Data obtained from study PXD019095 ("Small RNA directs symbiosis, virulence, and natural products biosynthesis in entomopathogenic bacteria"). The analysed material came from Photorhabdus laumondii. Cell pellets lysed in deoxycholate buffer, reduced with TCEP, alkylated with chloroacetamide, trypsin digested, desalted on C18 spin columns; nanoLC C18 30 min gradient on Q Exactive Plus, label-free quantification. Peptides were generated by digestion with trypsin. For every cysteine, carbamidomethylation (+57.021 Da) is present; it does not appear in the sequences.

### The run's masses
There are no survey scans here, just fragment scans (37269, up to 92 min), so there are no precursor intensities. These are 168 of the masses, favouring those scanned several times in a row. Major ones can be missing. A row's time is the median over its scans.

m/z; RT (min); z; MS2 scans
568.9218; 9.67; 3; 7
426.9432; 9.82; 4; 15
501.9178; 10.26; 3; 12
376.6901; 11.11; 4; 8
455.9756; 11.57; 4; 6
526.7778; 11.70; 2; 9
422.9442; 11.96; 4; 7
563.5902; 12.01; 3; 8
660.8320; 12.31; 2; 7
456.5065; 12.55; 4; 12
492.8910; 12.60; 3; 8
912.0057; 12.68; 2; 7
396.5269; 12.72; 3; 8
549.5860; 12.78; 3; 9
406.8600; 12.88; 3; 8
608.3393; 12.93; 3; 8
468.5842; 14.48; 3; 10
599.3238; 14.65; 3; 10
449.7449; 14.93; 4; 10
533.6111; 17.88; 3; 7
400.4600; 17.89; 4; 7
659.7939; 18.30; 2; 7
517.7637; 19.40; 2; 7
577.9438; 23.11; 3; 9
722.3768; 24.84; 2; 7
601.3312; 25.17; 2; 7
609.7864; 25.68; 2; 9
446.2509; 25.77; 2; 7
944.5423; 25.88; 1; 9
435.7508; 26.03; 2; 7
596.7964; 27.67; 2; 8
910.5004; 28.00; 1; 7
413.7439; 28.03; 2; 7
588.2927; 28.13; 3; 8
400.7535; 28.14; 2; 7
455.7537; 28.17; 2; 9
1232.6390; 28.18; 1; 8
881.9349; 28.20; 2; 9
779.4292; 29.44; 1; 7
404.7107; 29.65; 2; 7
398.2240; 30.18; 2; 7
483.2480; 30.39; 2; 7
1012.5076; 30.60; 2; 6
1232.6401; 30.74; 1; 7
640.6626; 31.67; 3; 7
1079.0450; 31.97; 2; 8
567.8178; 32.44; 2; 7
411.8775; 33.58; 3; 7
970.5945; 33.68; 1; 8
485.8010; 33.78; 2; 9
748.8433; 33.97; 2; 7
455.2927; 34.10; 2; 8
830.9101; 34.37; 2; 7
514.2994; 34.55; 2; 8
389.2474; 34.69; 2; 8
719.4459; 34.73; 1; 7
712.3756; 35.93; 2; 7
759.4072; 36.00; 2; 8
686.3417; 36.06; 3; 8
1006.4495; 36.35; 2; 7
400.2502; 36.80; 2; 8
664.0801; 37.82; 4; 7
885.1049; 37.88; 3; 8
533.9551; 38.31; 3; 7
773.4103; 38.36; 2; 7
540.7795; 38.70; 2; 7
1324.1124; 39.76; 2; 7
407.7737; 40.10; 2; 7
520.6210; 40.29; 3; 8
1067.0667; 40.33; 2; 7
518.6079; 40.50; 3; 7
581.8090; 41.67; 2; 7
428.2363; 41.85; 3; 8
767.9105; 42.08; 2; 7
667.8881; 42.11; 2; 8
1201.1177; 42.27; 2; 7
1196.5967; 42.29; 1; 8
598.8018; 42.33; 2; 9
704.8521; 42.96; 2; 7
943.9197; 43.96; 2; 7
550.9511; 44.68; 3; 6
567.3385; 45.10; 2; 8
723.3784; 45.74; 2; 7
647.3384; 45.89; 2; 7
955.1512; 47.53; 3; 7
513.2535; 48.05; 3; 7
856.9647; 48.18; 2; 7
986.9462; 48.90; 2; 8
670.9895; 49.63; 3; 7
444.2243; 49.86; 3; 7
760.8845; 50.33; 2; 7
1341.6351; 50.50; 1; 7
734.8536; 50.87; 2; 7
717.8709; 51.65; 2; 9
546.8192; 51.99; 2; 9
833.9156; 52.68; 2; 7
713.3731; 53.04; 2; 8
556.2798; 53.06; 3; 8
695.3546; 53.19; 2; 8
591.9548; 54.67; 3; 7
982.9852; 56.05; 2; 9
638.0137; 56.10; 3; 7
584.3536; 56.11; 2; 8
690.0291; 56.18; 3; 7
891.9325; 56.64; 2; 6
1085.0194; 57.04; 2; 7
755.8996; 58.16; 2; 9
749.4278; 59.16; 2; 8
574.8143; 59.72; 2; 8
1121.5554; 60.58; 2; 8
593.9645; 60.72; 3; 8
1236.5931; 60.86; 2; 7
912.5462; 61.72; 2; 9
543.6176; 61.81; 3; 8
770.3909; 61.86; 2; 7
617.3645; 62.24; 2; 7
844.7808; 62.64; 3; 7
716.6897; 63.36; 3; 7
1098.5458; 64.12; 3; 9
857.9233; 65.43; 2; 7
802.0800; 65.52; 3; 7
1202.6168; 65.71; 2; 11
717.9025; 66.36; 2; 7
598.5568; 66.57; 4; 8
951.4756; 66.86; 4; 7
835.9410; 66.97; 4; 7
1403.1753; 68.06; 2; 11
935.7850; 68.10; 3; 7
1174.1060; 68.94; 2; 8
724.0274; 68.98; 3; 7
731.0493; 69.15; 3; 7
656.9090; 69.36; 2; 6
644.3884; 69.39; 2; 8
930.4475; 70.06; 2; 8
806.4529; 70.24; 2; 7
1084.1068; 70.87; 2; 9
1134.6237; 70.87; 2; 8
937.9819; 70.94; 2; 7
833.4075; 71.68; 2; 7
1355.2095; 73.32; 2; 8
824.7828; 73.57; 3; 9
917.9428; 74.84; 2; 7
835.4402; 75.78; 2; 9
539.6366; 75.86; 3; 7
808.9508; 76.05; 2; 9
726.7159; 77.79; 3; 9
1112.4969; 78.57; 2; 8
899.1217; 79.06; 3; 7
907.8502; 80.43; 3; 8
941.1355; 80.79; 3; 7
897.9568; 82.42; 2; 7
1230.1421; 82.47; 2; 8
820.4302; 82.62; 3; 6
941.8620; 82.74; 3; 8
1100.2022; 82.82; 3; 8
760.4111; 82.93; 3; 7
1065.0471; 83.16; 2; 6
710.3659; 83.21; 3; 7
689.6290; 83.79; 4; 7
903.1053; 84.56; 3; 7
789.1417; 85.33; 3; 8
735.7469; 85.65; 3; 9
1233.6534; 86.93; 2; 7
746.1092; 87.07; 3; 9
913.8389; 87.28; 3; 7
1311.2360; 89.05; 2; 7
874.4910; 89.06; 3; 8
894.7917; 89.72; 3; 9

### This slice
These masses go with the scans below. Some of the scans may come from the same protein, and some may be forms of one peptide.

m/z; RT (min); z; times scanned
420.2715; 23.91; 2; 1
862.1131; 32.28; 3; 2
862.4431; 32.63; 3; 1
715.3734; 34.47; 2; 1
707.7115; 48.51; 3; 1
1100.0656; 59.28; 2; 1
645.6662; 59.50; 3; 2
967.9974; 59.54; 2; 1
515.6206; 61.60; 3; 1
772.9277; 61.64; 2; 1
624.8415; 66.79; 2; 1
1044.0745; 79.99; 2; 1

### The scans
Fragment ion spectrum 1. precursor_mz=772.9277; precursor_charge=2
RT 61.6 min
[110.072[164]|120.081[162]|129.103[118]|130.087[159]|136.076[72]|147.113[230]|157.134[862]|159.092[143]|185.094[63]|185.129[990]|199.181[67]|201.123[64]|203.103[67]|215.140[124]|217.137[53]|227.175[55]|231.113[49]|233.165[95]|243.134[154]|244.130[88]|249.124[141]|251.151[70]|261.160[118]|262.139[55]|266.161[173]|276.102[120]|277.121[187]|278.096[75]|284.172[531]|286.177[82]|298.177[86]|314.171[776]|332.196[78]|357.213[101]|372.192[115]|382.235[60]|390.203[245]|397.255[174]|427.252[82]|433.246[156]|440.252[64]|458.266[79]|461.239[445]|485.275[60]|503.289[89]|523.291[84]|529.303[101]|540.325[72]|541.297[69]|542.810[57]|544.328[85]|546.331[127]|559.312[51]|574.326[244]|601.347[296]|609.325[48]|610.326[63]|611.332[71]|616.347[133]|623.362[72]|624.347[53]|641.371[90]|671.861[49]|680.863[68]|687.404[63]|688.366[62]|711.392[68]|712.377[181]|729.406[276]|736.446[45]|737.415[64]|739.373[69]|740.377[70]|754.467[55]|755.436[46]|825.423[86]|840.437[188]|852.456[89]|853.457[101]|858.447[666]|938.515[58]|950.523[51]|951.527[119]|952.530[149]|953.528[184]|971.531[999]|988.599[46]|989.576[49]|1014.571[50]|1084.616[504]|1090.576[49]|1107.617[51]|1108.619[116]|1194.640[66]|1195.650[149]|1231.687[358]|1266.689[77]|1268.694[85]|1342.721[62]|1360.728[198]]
Likeliest peptide: ALEFLLEQGFIHK
Estimated probability: 0.99
Source protein: Zinc uptake transcriptional repressor Zur (zur, A0A6L9JV28)
Labelled peaks: [(110.07, "imm. H"), (120.08, "imm. F"), (129.10, "y1-H2O"), (130.09, "y1-NH3"), (147.11, "y1"), (157.13, "a2"), (185.13, "b2"), (199.18, "int. LL-CO"), (215.14, "int. LE-CO"), (227.18, "int. LL"), (233.17, "int. FL-CO"), (243.13, "int. LE"), (249.12, "int. EF-CO"), (251.15, "int. IH"), (261.16, "int. FL"), (266.16, "y2-H2O"), (277.12, "int. EF"), (284.17, "y2"), (286.18, "a3"), (314.17, "b3"), (372.19, "int. LEF-H2O"), (390.20, "int. LEF"), (397.26, "y3"), (433.25, "a4"), (461.24, "b4"), (503.29, "int. LEFL"), (542.81, "y9++"), (544.33, "y4"), (546.33, "a5"), (574.33, "b5"), (601.35, "y5"), (616.35, "y10++"), (671.86, "y11-H2O++"), (680.86, "y11++"), (687.40, "b6"), (712.38, "y6-NH3"), (729.41, "y6"), (737.42, "y12++"), (840.44, "y7-H2O"), (858.45, "y7"), (953.53, "y8-H2O"), (971.53, "y8"), (1084.62, "y9"), (1231.69, "y10"), (1342.72, "y11-H2O"), (1360.73, "y11")]

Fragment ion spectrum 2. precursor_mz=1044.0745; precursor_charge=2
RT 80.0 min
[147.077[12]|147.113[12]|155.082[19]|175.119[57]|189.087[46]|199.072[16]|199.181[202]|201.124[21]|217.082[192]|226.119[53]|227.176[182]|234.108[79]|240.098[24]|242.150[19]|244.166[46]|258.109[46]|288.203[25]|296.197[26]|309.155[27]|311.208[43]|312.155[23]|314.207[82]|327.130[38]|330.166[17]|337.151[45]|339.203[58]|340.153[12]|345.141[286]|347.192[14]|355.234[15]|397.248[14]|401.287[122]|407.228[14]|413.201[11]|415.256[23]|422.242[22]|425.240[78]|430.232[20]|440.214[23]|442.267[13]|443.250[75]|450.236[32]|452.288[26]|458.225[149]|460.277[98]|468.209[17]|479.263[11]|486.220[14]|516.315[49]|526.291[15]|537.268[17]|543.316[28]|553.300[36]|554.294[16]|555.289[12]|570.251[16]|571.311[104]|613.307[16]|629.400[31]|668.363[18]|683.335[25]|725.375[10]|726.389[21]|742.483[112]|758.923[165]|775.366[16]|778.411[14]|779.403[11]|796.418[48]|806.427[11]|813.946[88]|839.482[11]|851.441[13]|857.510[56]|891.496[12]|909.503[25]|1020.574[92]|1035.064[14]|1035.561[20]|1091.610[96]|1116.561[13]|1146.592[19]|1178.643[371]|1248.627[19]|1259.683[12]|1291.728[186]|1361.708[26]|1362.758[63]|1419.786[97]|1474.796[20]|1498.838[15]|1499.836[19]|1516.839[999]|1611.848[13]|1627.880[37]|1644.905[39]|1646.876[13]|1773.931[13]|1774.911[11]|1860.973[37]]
Likeliest peptide: LISEQPGAISAYDLLDLLR
Estimated probability: 0.99
Source protein: Zinc uptake transcriptional repressor Zur (zur, A0A6L9JV28)
Labelled peaks: [(155.08, "int. PG"), (175.12, "y1"), (189.09, "int. SE-CO"), (199.07, "int. SE-H2O"), (199.18, "a2"), (201.12, "int. IS"), (217.08, "int. SE"), (226.12, "int. QP"), (227.18, "b2"), (240.10, "int. EQ-H2O"), (242.15, "int. GAI"), (258.11, "int. EQ"), (288.20, "y2"), (296.20, "b3-H2O"), (312.16, "int. ISE-H2O"), (314.21, "b3"), (327.13, "int. SEQ-H2O"), (330.17, "int. ISE"), (339.20, "int. PGAI"), (345.14, "int. SEQ"), (401.29, "y3"), (415.26, "a4"), (425.24, "b4-H2O"), (443.25, "b4"), (458.23, "int. ISEQ"), (516.32, "y4"), (543.32, "a5"), (553.30, "b5-H2O"), (571.31, "b5"), (629.40, "y5"), (668.36, "b6"), (742.48, "y6"), (758.92, "y14++"), (778.41, "b8-H2O"), (779.40, "b8-H2O 13C"), (796.42, "b8"), (813.95, "y15-H2O++"), (857.51, "y7"), (891.50, "b9-H2O"), (909.50, "b9"), (1020.57, "y8"), (1035.06, "precursor-H2O++"), (1035.56, "precursor-NH3++"), (1091.61, "y9"), (1178.64, "y10"), (1291.73, "y11"), (1362.76, "y12"), (1419.79, "y13"), (1498.84, "y14-H2O"), (1499.84, "y14-H2O 13C"), (1516.84, "y14"), (1627.88, "y15-NH3"), (1644.91, "y15"), (1773.93, "y16"), (1774.91, "y16 13C"), (1860.97, "y17")]

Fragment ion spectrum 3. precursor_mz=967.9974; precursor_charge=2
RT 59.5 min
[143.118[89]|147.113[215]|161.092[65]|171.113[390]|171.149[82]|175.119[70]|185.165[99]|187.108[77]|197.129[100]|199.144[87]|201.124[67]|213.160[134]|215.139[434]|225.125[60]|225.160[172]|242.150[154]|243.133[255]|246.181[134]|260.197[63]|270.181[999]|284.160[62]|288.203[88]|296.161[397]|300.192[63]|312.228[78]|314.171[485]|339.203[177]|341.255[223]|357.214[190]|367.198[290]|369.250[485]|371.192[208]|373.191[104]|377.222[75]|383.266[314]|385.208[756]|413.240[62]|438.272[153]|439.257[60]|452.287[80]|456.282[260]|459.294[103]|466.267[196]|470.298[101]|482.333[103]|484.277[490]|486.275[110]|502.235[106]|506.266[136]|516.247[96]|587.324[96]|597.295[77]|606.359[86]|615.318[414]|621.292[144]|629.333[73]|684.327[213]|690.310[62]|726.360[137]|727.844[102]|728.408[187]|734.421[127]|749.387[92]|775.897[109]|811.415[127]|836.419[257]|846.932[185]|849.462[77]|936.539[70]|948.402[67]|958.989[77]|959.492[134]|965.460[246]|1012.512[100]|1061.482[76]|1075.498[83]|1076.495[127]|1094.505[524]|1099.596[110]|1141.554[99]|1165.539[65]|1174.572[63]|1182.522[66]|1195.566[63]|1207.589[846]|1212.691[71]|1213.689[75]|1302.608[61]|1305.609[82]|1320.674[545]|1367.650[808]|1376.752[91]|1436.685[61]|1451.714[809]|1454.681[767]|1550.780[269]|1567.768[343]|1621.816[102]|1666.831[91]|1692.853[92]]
Likeliest peptide: EIAAVMIIEESKDEMVK
Estimated probability: 0.99
Source protein: Ribonuclease E (rne, A0A6L9JLK5)
Labelled peaks: [(147.11, "y1"), (215.14, "a2"), (225.13, "b2-H2O"), (242.15, "int. AAV"), (243.13, "b2"), (246.18, "y2"), (296.16, "b3-H2O"), (314.17, "b3"), (357.21, "a4"), (367.20, "b4-H2O"), (373.19, "int. AAVM"), (377.22, "y3"), (385.21, "b4"), (456.28, "a5"), (466.27, "b5-H2O"), (484.28, "b5"), (506.27, "y4"), (587.32, "a6"), (615.32, "b6"), (621.29, "y5"), (726.36, "y12++"), (728.41, "b7"), (749.39, "y6"), (775.90, "y13++"), (811.42, "y14++"), (836.42, "y7"), (846.93, "y15++"), (958.99, "precursor-H2O++"), (959.49, "precursor-H2O++ 13C"), (965.46, "y8"), (1076.50, "y9-H2O"), (1094.51, "y9"), (1207.59, "y10"), (1320.67, "y11"), (1451.71, "y12"), (1550.78, "y13"), (1621.82, "y14"), (1692.85, "y15")]
Apparently also in the isolation window: VAVVISPEEYDQFAQLK, charge 2, m/z 968.51; its peaks: b2 171.11, y2 260.20, b3 270.18, b4 369.25, y4 459.29, b5 482.33, y5 606.36, y6 734.42, y8 1012.51, y9 1141.55, y11 1367.65, y12 1454.68, y13 1567.77, y14 1666.83

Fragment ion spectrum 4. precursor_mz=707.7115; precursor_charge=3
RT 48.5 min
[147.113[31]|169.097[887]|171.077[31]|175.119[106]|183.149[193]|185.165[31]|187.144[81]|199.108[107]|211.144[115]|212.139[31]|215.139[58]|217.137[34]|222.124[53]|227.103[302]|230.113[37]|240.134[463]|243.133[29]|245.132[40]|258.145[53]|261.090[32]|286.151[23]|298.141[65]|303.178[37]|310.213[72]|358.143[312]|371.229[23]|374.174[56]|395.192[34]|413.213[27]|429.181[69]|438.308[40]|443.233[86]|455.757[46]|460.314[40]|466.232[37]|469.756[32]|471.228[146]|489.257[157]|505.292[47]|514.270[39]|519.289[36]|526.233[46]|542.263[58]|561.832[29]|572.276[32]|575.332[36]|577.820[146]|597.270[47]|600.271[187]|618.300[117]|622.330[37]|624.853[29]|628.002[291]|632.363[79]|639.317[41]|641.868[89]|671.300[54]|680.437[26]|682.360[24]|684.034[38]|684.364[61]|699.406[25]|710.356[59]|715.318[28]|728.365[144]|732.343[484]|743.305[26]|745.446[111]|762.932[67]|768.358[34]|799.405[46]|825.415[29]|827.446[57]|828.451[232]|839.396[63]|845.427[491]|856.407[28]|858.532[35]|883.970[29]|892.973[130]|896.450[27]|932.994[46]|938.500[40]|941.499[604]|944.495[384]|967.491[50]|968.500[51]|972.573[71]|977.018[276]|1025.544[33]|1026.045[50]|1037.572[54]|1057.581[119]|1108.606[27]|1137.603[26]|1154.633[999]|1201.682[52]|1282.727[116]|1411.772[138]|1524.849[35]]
Likeliest peptide: APAPEMIEKPIVINEWQR
Estimated probability: 0.99
Source protein: Ribonuclease E (rne, A0A6L9JLK5)
Labelled peaks: [(169.10, "b2"), (175.12, "y1"), (183.15, "int. PI-CO"), (199.11, "int. PE-CO"), (211.14, "int. PI"), (212.14, "a3"), (215.14, "int. IE-CO"), (222.12, "b3-H2O"), (227.10, "int. PE"), (240.13, "b3"), (243.13, "int. IE"), (245.13, "y3++"), (258.15, "int. EK"), (261.09, "int. EM"), (286.15, "y2-NH3"), (298.14, "int. APE"), (303.18, "y2"), (310.21, "int. PIV"), (358.14, "int. PEM"), (371.23, "int. IEK"), (374.17, "int. EMI"), (395.19, "int. PAPE"), (429.18, "int. APEM"), (438.31, "int. KPIV"), (466.23, "b5"), (471.23, "int. PEMI"), (489.26, "y3"), (526.23, "int. PAPEM"), (577.82, "y9++"), (597.27, "b6"), (600.27, "int. PEMIE"), (618.30, "y4"), (628.00, "y15+++"), (639.32, "int. PAPEMI"), (641.87, "y10++"), (682.36, "a7"), (684.03, "y17+++"), (684.36, "y17+++ 13C"), (710.36, "b7"), (715.32, "y5-NH3"), (728.37, "int. PEMIEK"), (732.34, "y5"), (762.93, "y12++"), (828.45, "y13++"), (839.40, "b8"), (845.43, "y6"), (883.97, "y14-H2O++"), (892.97, "y14++"), (932.99, "y15-NH3++"), (941.50, "y15++"), (944.50, "y7"), (967.49, "b9"), (968.50, "y16-NH3++"), (977.02, "y16++"), (1025.54, "y17++"), (1026.05, "y17++ 13C"), (1057.58, "y8"), (1137.60, "y9-NH3"), (1154.63, "y9"), (1282.73, "y10"), (1411.77, "y11"), (1524.85, "y12")]

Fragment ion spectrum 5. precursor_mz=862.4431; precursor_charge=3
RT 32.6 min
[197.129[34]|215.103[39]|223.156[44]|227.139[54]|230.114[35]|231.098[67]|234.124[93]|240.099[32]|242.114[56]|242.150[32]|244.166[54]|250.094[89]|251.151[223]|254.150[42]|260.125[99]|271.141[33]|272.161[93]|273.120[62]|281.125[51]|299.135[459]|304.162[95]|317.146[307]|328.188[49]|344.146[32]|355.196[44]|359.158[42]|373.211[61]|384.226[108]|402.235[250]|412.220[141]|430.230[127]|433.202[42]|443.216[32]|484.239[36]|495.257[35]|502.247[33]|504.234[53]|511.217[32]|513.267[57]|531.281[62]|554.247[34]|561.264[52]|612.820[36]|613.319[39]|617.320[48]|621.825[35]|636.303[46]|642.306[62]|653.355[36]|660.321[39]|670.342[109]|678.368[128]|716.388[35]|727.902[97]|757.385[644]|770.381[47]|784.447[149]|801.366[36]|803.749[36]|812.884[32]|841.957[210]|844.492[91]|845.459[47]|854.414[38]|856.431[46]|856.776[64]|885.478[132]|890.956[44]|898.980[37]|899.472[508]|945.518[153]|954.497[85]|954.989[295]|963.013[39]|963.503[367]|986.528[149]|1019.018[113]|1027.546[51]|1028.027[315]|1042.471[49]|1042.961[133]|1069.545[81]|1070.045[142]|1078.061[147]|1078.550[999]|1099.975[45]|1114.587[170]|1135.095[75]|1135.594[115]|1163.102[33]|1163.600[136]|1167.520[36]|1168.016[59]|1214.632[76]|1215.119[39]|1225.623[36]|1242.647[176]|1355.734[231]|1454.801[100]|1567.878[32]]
Likeliest peptide: SATGITEQN(deam)DIVLQQTKPVQEER
Estimated probability: 0.90
Could also be: SATGITEQ(deam)NDIVLQQTKPVQEER, probability 0.05
Source protein: Ribonuclease E (rne, A0A6L9JLK5)
Labelled peaks, taking the likeliest candidate: [(197.13, "int. PV"), (230.11, "int. QT"), (231.10, "int. TE"), (242.11, "b3-H2O"), (242.15, "int. LQ"), (254.15, "int. TGI-H2O"), (260.13, "b3"), (272.16, "int. TGI"), (299.14, "b4-H2O"), (304.16, "y2"), (317.15, "b4"), (328.19, "int. DIV"), (344.15, "int. N(deam)DI"), (359.16, "int. TEQ"), (373.21, "int. TGIT"), (402.24, "a5"), (412.22, "b5-H2O"), (430.23, "b5"), (433.20, "y3"), (443.22, "int. N(deam)DIV"), (513.27, "b6-H2O"), (531.28, "b6"), (561.26, "y4"), (612.82, "y10-H2O++"), (613.32, "y10-NH3++"), (621.83, "y10++"), (642.31, "b7-H2O"), (660.32, "b7"), (678.37, "y11++"), (727.90, "y12++"), (757.39, "y6"), (784.45, "y13++"), (841.96, "y14++"), (856.43, "precursor-H2O+++"), (856.78, "precursor-H2O+++ 13C"), (885.48, "y7"), (890.96, "y15-NH3++"), (899.47, "y15++"), (954.50, "b18-H2O++"), (954.99, "b18-NH3++"), (963.50, "b18++"), (986.53, "y8"), (1019.02, "y17-H2O++"), (1028.03, "y17++"), (1069.55, "y18-H2O++"), (1070.05, "y18-H2O++ 13C"), (1078.55, "y18++"), (1114.59, "y9"), (1135.10, "y19++"), (1135.59, "y19++ 13C"), (1163.60, "y20++"), (1225.62, "y10-NH3"), (1242.65, "y10"), (1355.73, "y11"), (1454.80, "y12"), (1567.88, "y13")]

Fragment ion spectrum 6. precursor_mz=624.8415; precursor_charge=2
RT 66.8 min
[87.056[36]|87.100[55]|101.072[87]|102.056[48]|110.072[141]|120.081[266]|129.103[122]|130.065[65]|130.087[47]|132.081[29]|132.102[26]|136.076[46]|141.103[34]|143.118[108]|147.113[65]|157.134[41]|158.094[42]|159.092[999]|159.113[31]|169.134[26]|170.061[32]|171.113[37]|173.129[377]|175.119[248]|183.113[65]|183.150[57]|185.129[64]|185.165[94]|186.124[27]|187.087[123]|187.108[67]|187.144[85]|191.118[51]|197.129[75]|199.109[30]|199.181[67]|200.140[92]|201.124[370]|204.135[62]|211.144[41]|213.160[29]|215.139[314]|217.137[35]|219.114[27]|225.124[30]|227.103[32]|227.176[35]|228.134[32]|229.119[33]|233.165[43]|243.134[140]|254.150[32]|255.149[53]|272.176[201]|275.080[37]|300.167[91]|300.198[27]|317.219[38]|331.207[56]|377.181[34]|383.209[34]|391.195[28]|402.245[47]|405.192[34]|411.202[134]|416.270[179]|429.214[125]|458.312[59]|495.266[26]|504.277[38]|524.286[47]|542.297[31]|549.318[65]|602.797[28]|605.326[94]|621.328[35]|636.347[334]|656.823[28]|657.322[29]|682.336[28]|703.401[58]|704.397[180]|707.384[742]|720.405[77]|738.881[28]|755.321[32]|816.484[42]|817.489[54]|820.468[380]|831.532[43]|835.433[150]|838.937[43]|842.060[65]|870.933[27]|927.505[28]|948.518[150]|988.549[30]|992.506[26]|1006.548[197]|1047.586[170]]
Likeliest peptide: ELWLASFAGVR
Estimated probability: 0.99
Source protein: Na+/H+ antiporter (GPY51_17960, A0A6L9JRD5)
Labelled peaks: [(102.06, "a1"), (120.08, "imm. F"), (157.13, "int. LA-CO"), (158.09, "y1-NH3"), (159.09, "imm. W"), (175.12, "y1"), (185.13, "int. LA"), (191.12, "int. FA-CO"), (215.14, "a2"), (219.11, "int. FA"), (225.12, "b2-H2O"), (228.13, "int. AGV"), (243.13, "b2"), (272.18, "int. LW-CO"), (300.17, "int. LW"), (331.21, "y3"), (377.18, "int. ASFA"), (402.25, "y4"), (411.20, "b3-H2O"), (429.21, "b3"), (495.27, "y9-NH3++"), (524.29, "b4-H2O"), (542.30, "b4"), (549.32, "y5"), (636.35, "y6"), (707.38, "y7"), (820.47, "y8"), (1006.55, "y9")]

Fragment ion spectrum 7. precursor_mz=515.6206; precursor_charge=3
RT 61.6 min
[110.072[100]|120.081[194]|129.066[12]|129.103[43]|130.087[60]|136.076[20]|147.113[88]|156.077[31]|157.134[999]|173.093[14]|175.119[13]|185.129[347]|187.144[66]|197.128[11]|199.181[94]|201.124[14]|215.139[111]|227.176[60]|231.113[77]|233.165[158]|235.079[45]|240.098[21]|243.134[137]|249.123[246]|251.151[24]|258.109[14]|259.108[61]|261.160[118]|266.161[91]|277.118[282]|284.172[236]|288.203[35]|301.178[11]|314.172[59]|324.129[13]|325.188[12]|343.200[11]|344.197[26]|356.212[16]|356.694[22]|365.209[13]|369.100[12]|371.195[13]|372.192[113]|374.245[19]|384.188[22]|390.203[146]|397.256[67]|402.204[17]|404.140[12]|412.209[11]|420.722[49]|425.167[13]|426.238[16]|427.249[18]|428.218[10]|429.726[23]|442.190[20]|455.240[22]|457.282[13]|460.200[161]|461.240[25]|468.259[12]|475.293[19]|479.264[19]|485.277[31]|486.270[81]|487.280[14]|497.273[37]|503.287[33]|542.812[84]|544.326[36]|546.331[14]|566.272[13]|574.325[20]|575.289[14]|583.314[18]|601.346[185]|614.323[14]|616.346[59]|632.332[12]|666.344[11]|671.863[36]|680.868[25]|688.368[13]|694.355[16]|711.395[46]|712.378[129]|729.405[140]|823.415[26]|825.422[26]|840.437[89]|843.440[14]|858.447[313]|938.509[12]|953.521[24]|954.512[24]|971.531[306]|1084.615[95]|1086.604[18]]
Same neutral mass as scan 1, in a different charge state and at about the same time. Recurring here: scan 1's y5, y6, y7, y8, y9, y9++, y10++ and y11++.
Likeliest peptide: ALEFLLEQGFIHK
Estimated probability: 0.99
Source protein: Zinc uptake transcriptional repressor Zur (zur, A0A6L9JV28)
Labelled peaks: [(110.07, "imm. H"), (120.08, "imm. F"), (129.10, "y1-H2O"), (130.09, "y1-NH3"), (147.11, "y1"), (157.13, "a2"), (185.13, "b2"), (199.18, "int. LL-CO"), (215.14, "int. LE-CO"), (227.18, "int. LL"), (233.17, "int. FL-CO"), (240.10, "int. EQ-H2O"), (243.13, "int. LE"), (249.12, "int. EF-CO"), (251.15, "int. IH"), (258.11, "int. EQ"), (259.11, "int. EF-H2O"), (261.16, "int. FL"), (266.16, "y2-H2O"), (277.12, "int. EF"), (284.17, "y2"), (301.18, "y5++"), (314.17, "b3"), (356.21, "int. LLE"), (356.69, "y6-NH3++"), (365.21, "y6++"), (371.20, "int. LEQ"), (372.19, "int. LEF-H2O"), (374.25, "int. FLL"), (390.20, "int. LEF"), (397.26, "y3"), (420.72, "y7-H2O++"), (428.22, "int. LEQG"), (429.73, "y7++"), (455.24, "int. GFIH"), (461.24, "b4"), (486.27, "y8++"), (503.29, "int. LEFL"), (542.81, "y9++"), (544.33, "y4"), (546.33, "a5"), (574.33, "b5"), (601.35, "y5"), (616.35, "y10++"), (671.86, "y11-H2O++"), (680.87, "y11++"), (712.38, "y6-NH3"), (729.41, "y6"), (840.44, "y7-H2O"), (858.45, "y7"), (953.52, "y8-H2O"), (954.51, "y8-NH3"), (971.53, "y8"), (1084.62, "y9")]

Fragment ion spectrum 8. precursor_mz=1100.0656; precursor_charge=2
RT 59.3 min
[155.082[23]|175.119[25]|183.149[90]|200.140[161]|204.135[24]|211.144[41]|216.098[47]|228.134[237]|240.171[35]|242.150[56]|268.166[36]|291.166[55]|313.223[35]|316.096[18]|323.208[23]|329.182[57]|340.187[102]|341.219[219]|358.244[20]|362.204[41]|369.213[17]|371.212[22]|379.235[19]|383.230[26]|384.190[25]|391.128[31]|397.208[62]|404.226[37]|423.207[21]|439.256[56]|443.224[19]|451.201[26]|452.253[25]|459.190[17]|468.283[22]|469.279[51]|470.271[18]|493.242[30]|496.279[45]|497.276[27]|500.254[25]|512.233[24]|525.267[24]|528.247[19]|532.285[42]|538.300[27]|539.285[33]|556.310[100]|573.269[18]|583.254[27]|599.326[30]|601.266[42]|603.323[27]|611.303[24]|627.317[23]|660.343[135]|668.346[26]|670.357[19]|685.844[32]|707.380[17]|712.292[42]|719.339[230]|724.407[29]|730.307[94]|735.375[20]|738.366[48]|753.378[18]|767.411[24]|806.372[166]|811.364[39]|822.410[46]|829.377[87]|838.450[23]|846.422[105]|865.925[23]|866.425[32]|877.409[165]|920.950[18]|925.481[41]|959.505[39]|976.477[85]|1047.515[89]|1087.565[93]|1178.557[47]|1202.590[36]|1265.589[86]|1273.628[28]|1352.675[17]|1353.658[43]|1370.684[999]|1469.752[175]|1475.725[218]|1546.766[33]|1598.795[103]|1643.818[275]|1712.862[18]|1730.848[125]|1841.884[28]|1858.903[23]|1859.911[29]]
Likeliest peptide: NLLQSPAPLSMAVASPEMASGK
Estimated probability: 0.99
Source protein: Ribonuclease E (rne, A0A6L9JLK5)
Labelled peaks: [(183.15, "int. PL-CO"), (200.14, "a2"), (204.14, "y2"), (211.14, "int. PL"), (216.10, "int. QS"), (228.13, "b2"), (242.15, "int. LQ"), (291.17, "y3"), (313.22, "a3"), (323.21, "b3-H2O"), (329.18, "int. LQS"), (341.22, "b3"), (362.20, "y4"), (369.21, "int. APLS"), (379.24, "int. PAPL"), (384.19, "int. QSPA"), (452.25, "b4-NH3"), (469.28, "b4"), (493.24, "y5"), (500.25, "int. PLSMA"), (538.30, "b5-H2O"), (539.29, "b5-NH3"), (556.31, "b5"), (599.33, "int. PLSMAV"), (719.34, "y7"), (724.41, "b7"), (738.37, "y15++"), (806.37, "y8"), (822.41, "y17++"), (865.93, "y18++"), (866.43, "y18++ 13C"), (877.41, "y9"), (920.95, "y19-H2O++"), (976.48, "y10"), (1047.52, "y11"), (1178.56, "y12"), (1265.59, "y13"), (1475.73, "y15"), (1546.77, "y16"), (1643.82, "y17"), (1730.85, "y18"), (1841.88, "y19-NH3"), (1858.90, "y19"), (1859.91, "y19 13C")]
Apparently also in the isolation window: DSMGPIEVPADQLWGAQTQR, charge 2, m/z 1100.03; its peaks: y1 175.12, b4 391.13, y3 404.23, y4 532.29, b6 601.27, y5 603.32, y6 660.34, b7 730.31, b8 829.38, y7 846.42, y8 959.51, y9 1087.57, y10 1202.59, y11 1273.63, y12 1370.68, y13 1469.75, y14 1598.80

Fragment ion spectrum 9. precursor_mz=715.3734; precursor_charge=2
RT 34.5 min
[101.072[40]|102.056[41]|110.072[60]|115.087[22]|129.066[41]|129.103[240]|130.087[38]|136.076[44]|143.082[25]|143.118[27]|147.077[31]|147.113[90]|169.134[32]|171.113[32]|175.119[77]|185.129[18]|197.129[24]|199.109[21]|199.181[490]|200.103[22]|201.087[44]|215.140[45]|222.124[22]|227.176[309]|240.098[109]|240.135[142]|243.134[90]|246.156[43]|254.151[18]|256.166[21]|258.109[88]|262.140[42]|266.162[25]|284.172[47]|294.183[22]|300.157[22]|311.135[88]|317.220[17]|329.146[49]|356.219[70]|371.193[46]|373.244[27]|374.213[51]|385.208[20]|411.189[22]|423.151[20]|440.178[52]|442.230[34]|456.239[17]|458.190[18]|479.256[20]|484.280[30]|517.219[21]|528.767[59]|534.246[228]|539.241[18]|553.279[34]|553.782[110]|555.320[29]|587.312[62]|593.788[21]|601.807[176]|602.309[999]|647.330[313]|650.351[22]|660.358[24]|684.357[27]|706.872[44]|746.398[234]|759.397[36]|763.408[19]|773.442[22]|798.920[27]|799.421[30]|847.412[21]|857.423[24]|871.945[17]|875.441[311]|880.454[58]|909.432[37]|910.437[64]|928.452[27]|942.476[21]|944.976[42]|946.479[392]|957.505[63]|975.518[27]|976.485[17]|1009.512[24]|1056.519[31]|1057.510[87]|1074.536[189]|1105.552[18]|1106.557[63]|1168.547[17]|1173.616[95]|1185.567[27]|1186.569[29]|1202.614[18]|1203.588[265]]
Likeliest peptide: LLEQAEVICQAR
Estimated probability: 0.90
Source protein: Zinc uptake transcriptional repressor Zur (zur, A0A6L9JV28)
Labelled peaks: [(101.07, "imm. Q"), (102.06, "imm. E"), (175.12, "y1"), (199.18, "a2"), (200.10, "int. QA"), (201.09, "int. AE"), (215.14, "int. LE-CO"), (227.18, "b2"), (240.10, "int. EQ-H2O"), (243.13, "int. LE"), (246.16, "y2"), (258.11, "int. EQ"), (300.16, "int. AEV"), (311.14, "int. EQA-H2O"), (329.15, "int. EQA"), (356.22, "b3"), (371.19, "int. LEQ"), (374.21, "y3"), (442.23, "int. LEQA"), (458.19, "int. EQAE"), (484.28, "b4"), (517.22, "y4-NH3"), (528.77, "y9-H2O++"), (534.25, "y4"), (555.32, "b5"), (647.33, "y5"), (684.36, "b6"), (706.87, "precursor-NH3++"), (746.40, "y6"), (857.42, "y7-H2O"), (875.44, "y7"), (946.48, "y8"), (1057.51, "y9-NH3"), (1074.54, "y9"), (1185.57, "y10-H2O"), (1186.57, "y10-H2O 13C"), (1203.59, "y10")]

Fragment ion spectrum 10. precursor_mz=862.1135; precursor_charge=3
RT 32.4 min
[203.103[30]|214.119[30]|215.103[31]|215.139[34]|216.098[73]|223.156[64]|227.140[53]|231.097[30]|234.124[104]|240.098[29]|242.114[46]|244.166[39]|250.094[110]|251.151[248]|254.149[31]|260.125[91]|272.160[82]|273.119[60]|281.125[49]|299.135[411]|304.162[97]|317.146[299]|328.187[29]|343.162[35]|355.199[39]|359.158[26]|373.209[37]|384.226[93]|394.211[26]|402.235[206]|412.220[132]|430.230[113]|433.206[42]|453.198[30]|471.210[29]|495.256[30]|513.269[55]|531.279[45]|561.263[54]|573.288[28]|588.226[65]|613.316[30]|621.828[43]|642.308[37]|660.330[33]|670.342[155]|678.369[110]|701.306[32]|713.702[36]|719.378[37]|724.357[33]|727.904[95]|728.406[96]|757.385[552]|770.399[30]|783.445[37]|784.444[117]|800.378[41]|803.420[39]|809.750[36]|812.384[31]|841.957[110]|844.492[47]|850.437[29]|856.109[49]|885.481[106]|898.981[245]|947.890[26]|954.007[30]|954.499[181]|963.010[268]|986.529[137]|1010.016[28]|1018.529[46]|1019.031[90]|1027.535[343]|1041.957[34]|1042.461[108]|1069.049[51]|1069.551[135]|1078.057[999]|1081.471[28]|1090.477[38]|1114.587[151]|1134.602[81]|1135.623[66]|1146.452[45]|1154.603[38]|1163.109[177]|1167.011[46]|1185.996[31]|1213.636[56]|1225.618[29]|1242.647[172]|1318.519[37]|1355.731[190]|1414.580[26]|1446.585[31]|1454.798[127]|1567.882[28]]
Relative to scan 5, the neutral mass is about 0.99 Da lighter. Recurring here: scan 5's y10++, y11, y11++, y12, y12++, y13, y13++ and y14++. Moved by the same mass, divided by the ion's charge: that scan's b18++ to 963.01, y15++ to 898.98, y17++ to 1027.54, y18++ to 1078.06, y19++ to 1134.60.
Likeliest peptide: SATGITEQNDIVLQQTKPVQEER
Estimated probability: 0.99
Source protein: Ribonuclease E (rne, A0A6L9JLK5)
Labelled peaks: [(203.10, "int. TE-CO"), (215.14, "int. IT"), (231.10, "int. TE"), (242.11, "b3-H2O"), (254.15, "int. TGI-H2O"), (260.13, "b3"), (272.16, "int. TGI"), (299.14, "b4-H2O"), (304.16, "y2"), (317.15, "b4"), (328.19, "int. DIV"), (343.16, "int. NDI"), (359.16, "int. TEQ"), (373.21, "int. TGIT"), (402.24, "a5"), (412.22, "b5-H2O"), (430.23, "b5"), (433.21, "y3"), (513.27, "b6-H2O"), (531.28, "b6"), (561.26, "y4"), (613.32, "y10-NH3++"), (621.83, "y10++"), (642.31, "b7-H2O"), (678.37, "y11++"), (727.90, "y12++"), (728.41, "y12++ 13C"), (757.39, "y6"), (784.44, "y13++"), (841.96, "y14++"), (856.11, "precursor-H2O+++"), (885.48, "y7"), (898.98, "y15++"), (954.01, "b18-H2O++"), (954.50, "b18-NH3++"), (963.01, "b18++"), (986.53, "y8"), (1018.53, "y17-H2O++"), (1019.03, "y17-H2O++ 13C"), (1027.54, "y17++"), (1069.05, "y18-H2O++"), (1069.55, "y18-NH3++"), (1078.06, "y18++"), (1114.59, "y9"), (1134.60, "y19++"), (1154.60, "y20-NH3++"), (1163.11, "y20++"), (1213.64, "y21++"), (1225.62, "y10-NH3"), (1242.65, "y10"), (1355.73, "y11"), (1454.80, "y12"), (1567.88, "y13")]

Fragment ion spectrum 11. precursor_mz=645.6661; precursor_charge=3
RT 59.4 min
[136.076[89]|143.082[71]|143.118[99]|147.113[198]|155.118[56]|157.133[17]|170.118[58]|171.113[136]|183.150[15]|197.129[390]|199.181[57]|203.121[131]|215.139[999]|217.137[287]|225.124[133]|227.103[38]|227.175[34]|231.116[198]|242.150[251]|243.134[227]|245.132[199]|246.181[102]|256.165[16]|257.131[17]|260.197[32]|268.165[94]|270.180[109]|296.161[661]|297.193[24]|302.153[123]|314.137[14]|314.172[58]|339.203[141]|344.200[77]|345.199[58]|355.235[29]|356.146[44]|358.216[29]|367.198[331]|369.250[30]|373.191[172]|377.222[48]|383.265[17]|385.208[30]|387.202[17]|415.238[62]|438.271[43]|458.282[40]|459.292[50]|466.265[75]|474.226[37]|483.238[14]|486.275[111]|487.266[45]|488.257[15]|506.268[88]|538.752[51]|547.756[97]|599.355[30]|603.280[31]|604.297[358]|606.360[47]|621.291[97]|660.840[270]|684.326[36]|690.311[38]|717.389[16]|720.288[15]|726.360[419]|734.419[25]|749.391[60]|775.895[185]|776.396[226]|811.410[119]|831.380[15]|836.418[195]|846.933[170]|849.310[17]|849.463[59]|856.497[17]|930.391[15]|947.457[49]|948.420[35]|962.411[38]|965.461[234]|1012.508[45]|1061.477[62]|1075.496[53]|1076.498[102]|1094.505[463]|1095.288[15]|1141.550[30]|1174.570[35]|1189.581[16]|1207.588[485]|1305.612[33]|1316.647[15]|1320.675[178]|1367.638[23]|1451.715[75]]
Same neutral mass as scan 3, at another charge and at about the same time. Shared peaks include that scan's y9, y10, y11, y12, y12++, y13++, y14++ and y15++.
Likeliest peptide: EIAAVMIIEESKDEMVK
Estimated probability: 0.99
Source protein: Ribonuclease E (rne, A0A6L9JLK5)
Labelled peaks: [(143.08, "int. AA"), (143.12, "int. AV-CO"), (147.11, "y1"), (171.11, "int. AV"), (199.18, "int. II-CO"), (203.12, "int. VM-CO"), (215.14, "a2"), (217.14, "int. MI-CO"), (225.12, "b2-H2O"), (227.18, "int. II"), (231.12, "int. VM"), (242.15, "int. AAV"), (243.13, "b2"), (245.13, "int. MI"), (246.18, "y2"), (256.17, "int. IAA"), (296.16, "b3-H2O"), (302.15, "int. AVM"), (314.17, "b3"), (344.20, "int. VMI"), (355.24, "int. IAAV"), (358.22, "int. MII"), (367.20, "b4-H2O"), (373.19, "int. AAVM"), (377.22, "y3"), (385.21, "b4"), (415.24, "int. AVMI"), (466.27, "b5-H2O"), (474.23, "y8-H2O++"), (483.24, "y8++"), (487.27, "int. MIIE"), (488.26, "y4-H2O"), (506.27, "y4"), (538.75, "y9-H2O++"), (547.76, "y9++"), (603.28, "y5-H2O"), (604.30, "y10++"), (621.29, "y5"), (660.84, "y11++"), (726.36, "y12++"), (749.39, "y6"), (775.90, "y13++"), (776.40, "y13++ 13C"), (811.41, "y14++"), (836.42, "y7"), (846.93, "y15++"), (947.46, "y8-H2O"), (965.46, "y8"), (1076.50, "y9-H2O"), (1094.51, "y9"), (1189.58, "y10-H2O"), (1207.59, "y10"), (1320.68, "y11"), (1451.72, "y12")]

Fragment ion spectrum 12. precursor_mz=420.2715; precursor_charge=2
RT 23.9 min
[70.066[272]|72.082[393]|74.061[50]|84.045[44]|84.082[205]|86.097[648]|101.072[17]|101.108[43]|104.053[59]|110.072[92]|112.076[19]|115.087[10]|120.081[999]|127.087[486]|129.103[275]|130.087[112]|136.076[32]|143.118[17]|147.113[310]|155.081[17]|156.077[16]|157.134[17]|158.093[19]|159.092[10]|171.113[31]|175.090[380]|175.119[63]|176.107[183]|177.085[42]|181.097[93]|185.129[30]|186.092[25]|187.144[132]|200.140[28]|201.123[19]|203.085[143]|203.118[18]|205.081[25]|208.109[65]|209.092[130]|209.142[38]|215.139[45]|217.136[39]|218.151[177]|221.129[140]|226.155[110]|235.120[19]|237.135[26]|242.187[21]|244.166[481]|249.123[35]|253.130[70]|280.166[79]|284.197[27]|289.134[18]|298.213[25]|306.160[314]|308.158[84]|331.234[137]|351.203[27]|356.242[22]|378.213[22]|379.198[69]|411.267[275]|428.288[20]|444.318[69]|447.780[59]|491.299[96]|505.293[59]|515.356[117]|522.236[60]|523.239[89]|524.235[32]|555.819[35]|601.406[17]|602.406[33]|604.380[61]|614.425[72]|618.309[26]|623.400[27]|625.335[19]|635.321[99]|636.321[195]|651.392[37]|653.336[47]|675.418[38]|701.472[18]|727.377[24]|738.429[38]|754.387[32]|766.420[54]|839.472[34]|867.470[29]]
Likeliest peptide: QPVAIIAK
Estimated probability: 0.99
Source protein: Ribonuclease E (rne, A0A6L9JLK5)
Labelled peaks: [(70.07, "imm. P"), (72.08, "imm. V"), (84.05, "imm. Q-NH3"), (84.08, "imm. K-NH3"), (86.10, "imm. L/I"), (101.07, "a1"), (101.11, "imm. K"), (129.10, "y1-H2O"), (130.09, "y1-NH3"), (147.11, "y1"), (200.14, "y2-H2O"), (201.12, "y2-NH3"), (208.11, "b2-H2O"), (209.09, "b2-NH3"), (218.15, "y2"), (284.20, "int. VAI"), (298.21, "int. AII"), (308.16, "b3-NH3"), (331.23, "y3"), (356.24, "y7++"), (378.21, "b4-H2O"), (379.20, "b4-NH3"), (411.27, "precursor-H2O++"), (444.32, "y4"), (491.30, "b5-H2O"), (515.36, "y5"), (604.38, "b6-H2O"), (614.43, "y6"), (675.42, "b7-H2O")]

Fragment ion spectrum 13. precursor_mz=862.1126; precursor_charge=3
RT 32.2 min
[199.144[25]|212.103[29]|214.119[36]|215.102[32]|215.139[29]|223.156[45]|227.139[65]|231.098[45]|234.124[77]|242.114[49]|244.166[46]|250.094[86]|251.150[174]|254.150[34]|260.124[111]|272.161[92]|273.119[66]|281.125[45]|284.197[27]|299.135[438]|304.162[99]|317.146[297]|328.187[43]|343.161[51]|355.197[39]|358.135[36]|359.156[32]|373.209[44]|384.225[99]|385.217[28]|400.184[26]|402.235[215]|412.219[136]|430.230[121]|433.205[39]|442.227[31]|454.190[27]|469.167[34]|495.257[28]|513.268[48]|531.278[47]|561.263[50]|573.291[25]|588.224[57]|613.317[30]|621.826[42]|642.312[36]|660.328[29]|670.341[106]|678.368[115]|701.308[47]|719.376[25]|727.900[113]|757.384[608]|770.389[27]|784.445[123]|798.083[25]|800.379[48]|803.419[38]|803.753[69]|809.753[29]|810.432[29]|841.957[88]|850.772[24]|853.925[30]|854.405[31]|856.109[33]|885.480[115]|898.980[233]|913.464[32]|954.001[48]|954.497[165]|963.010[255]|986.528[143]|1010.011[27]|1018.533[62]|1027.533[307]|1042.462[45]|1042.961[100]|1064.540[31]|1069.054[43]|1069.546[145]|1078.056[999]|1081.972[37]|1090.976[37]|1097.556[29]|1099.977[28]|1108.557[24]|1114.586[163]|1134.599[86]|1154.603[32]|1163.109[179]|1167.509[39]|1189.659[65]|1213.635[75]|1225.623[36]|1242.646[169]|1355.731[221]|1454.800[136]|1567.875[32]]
Same precursor as scan 10 and at about the same time. Recurring here: that scan's y13++, y14++, y15++, y17++, y18++, y19++, y20++ and y21++.
Likeliest peptide: SATGITEQNDIVLQQTKPVQEER
Estimated probability: 0.99
Source protein: Ribonuclease E (rne, A0A6L9JLK5)
Labelled peaks: [(215.14, "int. IT"), (231.10, "int. TE"), (242.11, "b3-H2O"), (254.15, "int. TGI-H2O"), (260.12, "b3"), (272.16, "int. TGI"), (299.14, "b4-H2O"), (304.16, "y2"), (317.15, "b4"), (328.19, "int. DIV"), (343.16, "int. NDI"), (358.14, "int. QND"), (359.16, "int. TEQ"), (373.21, "int. TGIT"), (402.24, "a5"), (412.22, "b5-H2O"), (430.23, "b5"), (433.21, "y3"), (442.23, "int. NDIV"), (513.27, "b6-H2O"), (531.28, "b6"), (561.26, "y4"), (613.32, "y10-NH3++"), (621.83, "y10++"), (642.31, "b7-H2O"), (678.37, "y11++"), (727.90, "y12++"), (757.38, "y6"), (784.45, "y13++"), (841.96, "y14++"), (856.11, "precursor-H2O+++"), (885.48, "y7"), (898.98, "y15++"), (954.00, "b18-H2O++"), (954.50, "b18-NH3++"), (963.01, "b18++"), (986.53, "y8"), (1018.53, "y17-H2O++"), (1027.53, "y17++"), (1069.05, "y18-H2O++"), (1069.55, "y18-NH3++"), (1078.06, "y18++"), (1097.56, "y9-NH3"), (1114.59, "y9"), (1134.60, "y19++"), (1154.60, "y20-NH3++"), (1163.11, "y20++"), (1213.64, "y21++"), (1225.62, "y10-NH3"), (1242.65, "y10"), (1355.73, "y11"), (1454.80, "y12"), (1567.88, "y13")]

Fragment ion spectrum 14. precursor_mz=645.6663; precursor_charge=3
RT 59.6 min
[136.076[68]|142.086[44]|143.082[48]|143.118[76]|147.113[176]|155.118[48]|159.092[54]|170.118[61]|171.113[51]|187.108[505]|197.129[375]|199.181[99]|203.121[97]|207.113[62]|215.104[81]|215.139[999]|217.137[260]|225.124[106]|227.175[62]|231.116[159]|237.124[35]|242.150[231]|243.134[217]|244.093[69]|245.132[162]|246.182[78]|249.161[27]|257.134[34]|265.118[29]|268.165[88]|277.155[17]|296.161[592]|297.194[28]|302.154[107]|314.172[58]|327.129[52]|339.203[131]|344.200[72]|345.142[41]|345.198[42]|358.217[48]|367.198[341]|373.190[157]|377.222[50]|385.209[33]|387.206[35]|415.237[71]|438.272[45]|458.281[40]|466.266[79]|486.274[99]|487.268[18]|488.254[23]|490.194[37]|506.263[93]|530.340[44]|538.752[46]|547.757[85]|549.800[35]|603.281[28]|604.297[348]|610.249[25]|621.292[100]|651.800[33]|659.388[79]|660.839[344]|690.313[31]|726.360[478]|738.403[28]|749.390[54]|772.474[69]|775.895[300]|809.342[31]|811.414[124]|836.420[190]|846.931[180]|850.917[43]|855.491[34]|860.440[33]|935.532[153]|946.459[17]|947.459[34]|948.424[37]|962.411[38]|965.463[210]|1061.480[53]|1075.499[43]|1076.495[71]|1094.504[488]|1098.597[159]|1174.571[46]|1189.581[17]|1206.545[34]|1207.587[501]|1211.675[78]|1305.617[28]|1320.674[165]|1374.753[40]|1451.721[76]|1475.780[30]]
The same precursor as scan 11 and at about the same time. The peaks in common include that scan's y10++, y11, y11++, y12, y12++, y13++, y14++ and y15++.
Likeliest peptide: EIAAVMIIEESKDEMVK
Estimated probability: 0.99
Source protein: Ribonuclease E (rne, A0A6L9JLK5)
Labelled peaks: [(143.08, "int. AA"), (143.12, "int. AV-CO"), (147.11, "y1"), (171.11, "int. AV"), (199.18, "int. II-CO"), (203.12, "int. VM-CO"), (215.14, "a2"), (217.14, "int. MI-CO"), (225.12, "b2-H2O"), (227.18, "int. II"), (231.12, "int. VM"), (242.15, "int. AAV"), (243.13, "b2"), (245.13, "int. MI"), (246.18, "y2"), (296.16, "b3-H2O"), (302.15, "int. AVM"), (314.17, "b3"), (344.20, "int. VMI"), (358.22, "int. MII"), (367.20, "b4-H2O"), (373.19, "int. AAVM"), (377.22, "y3"), (385.21, "b4"), (415.24, "int. AVMI"), (466.27, "b5-H2O"), (488.25, "y4-H2O"), (506.26, "y4"), (538.75, "y9-H2O++"), (547.76, "y9++"), (603.28, "y5-H2O"), (604.30, "y10++"), (621.29, "y5"), (660.84, "y11++"), (726.36, "y12++"), (749.39, "y6"), (775.90, "y13++"), (811.41, "y14++"), (836.42, "y7"), (846.93, "y15++"), (947.46, "y8-H2O"), (965.46, "y8"), (1076.50, "y9-H2O"), (1094.50, "y9"), (1189.58, "y10-H2O"), (1207.59, "y10"), (1320.67, "y11"), (1451.72, "y12")]

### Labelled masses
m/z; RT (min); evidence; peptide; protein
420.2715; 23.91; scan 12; QPVAIIAK; rne
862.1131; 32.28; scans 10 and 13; SATGITEQNDIVLQQTKPVQEER; rne
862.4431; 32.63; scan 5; SATGITEQN(deam)DIVLQQTKPVQEER (site uncertain); rne
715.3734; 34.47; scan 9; LLEQAEVICQAR; zur
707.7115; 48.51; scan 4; APAPEMIEKPIVINEWQR; rne
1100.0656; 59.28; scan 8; NLLQSPAPLSMAVASPEMASGK; rne
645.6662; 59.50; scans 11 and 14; EIAAVMIIEESKDEMVK; rne
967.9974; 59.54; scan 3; EIAAVMIIEESKDEMVK; rne
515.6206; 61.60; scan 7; ALEFLLEQGFIHK; zur
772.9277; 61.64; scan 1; ALEFLLEQGFIHK; zur
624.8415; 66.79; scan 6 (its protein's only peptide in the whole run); ELWLASFAGVR; Na+/H+ antiporter (A0A6L9JRD5) (rests on one peptide)
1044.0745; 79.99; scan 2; LISEQPGAISAYDLLDLLR; zur

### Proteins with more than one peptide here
- Scans 1, 2, 7 and 9: 3 peptides of Zinc uptake transcriptional repressor Zur (zur, A0A6L9JV28). These scans cover residues 9-20, 34-52 and 66-78 of its 170 residues.
- Scans 3, 4, 5, 8, 10, 11, 12, 13 and 14: 5 peptides of Ribonuclease E (rne, A0A6L9JLK5). These scans cover residues 795-816, 887-909, 951-975 and 986-1003 of its 1034 residues.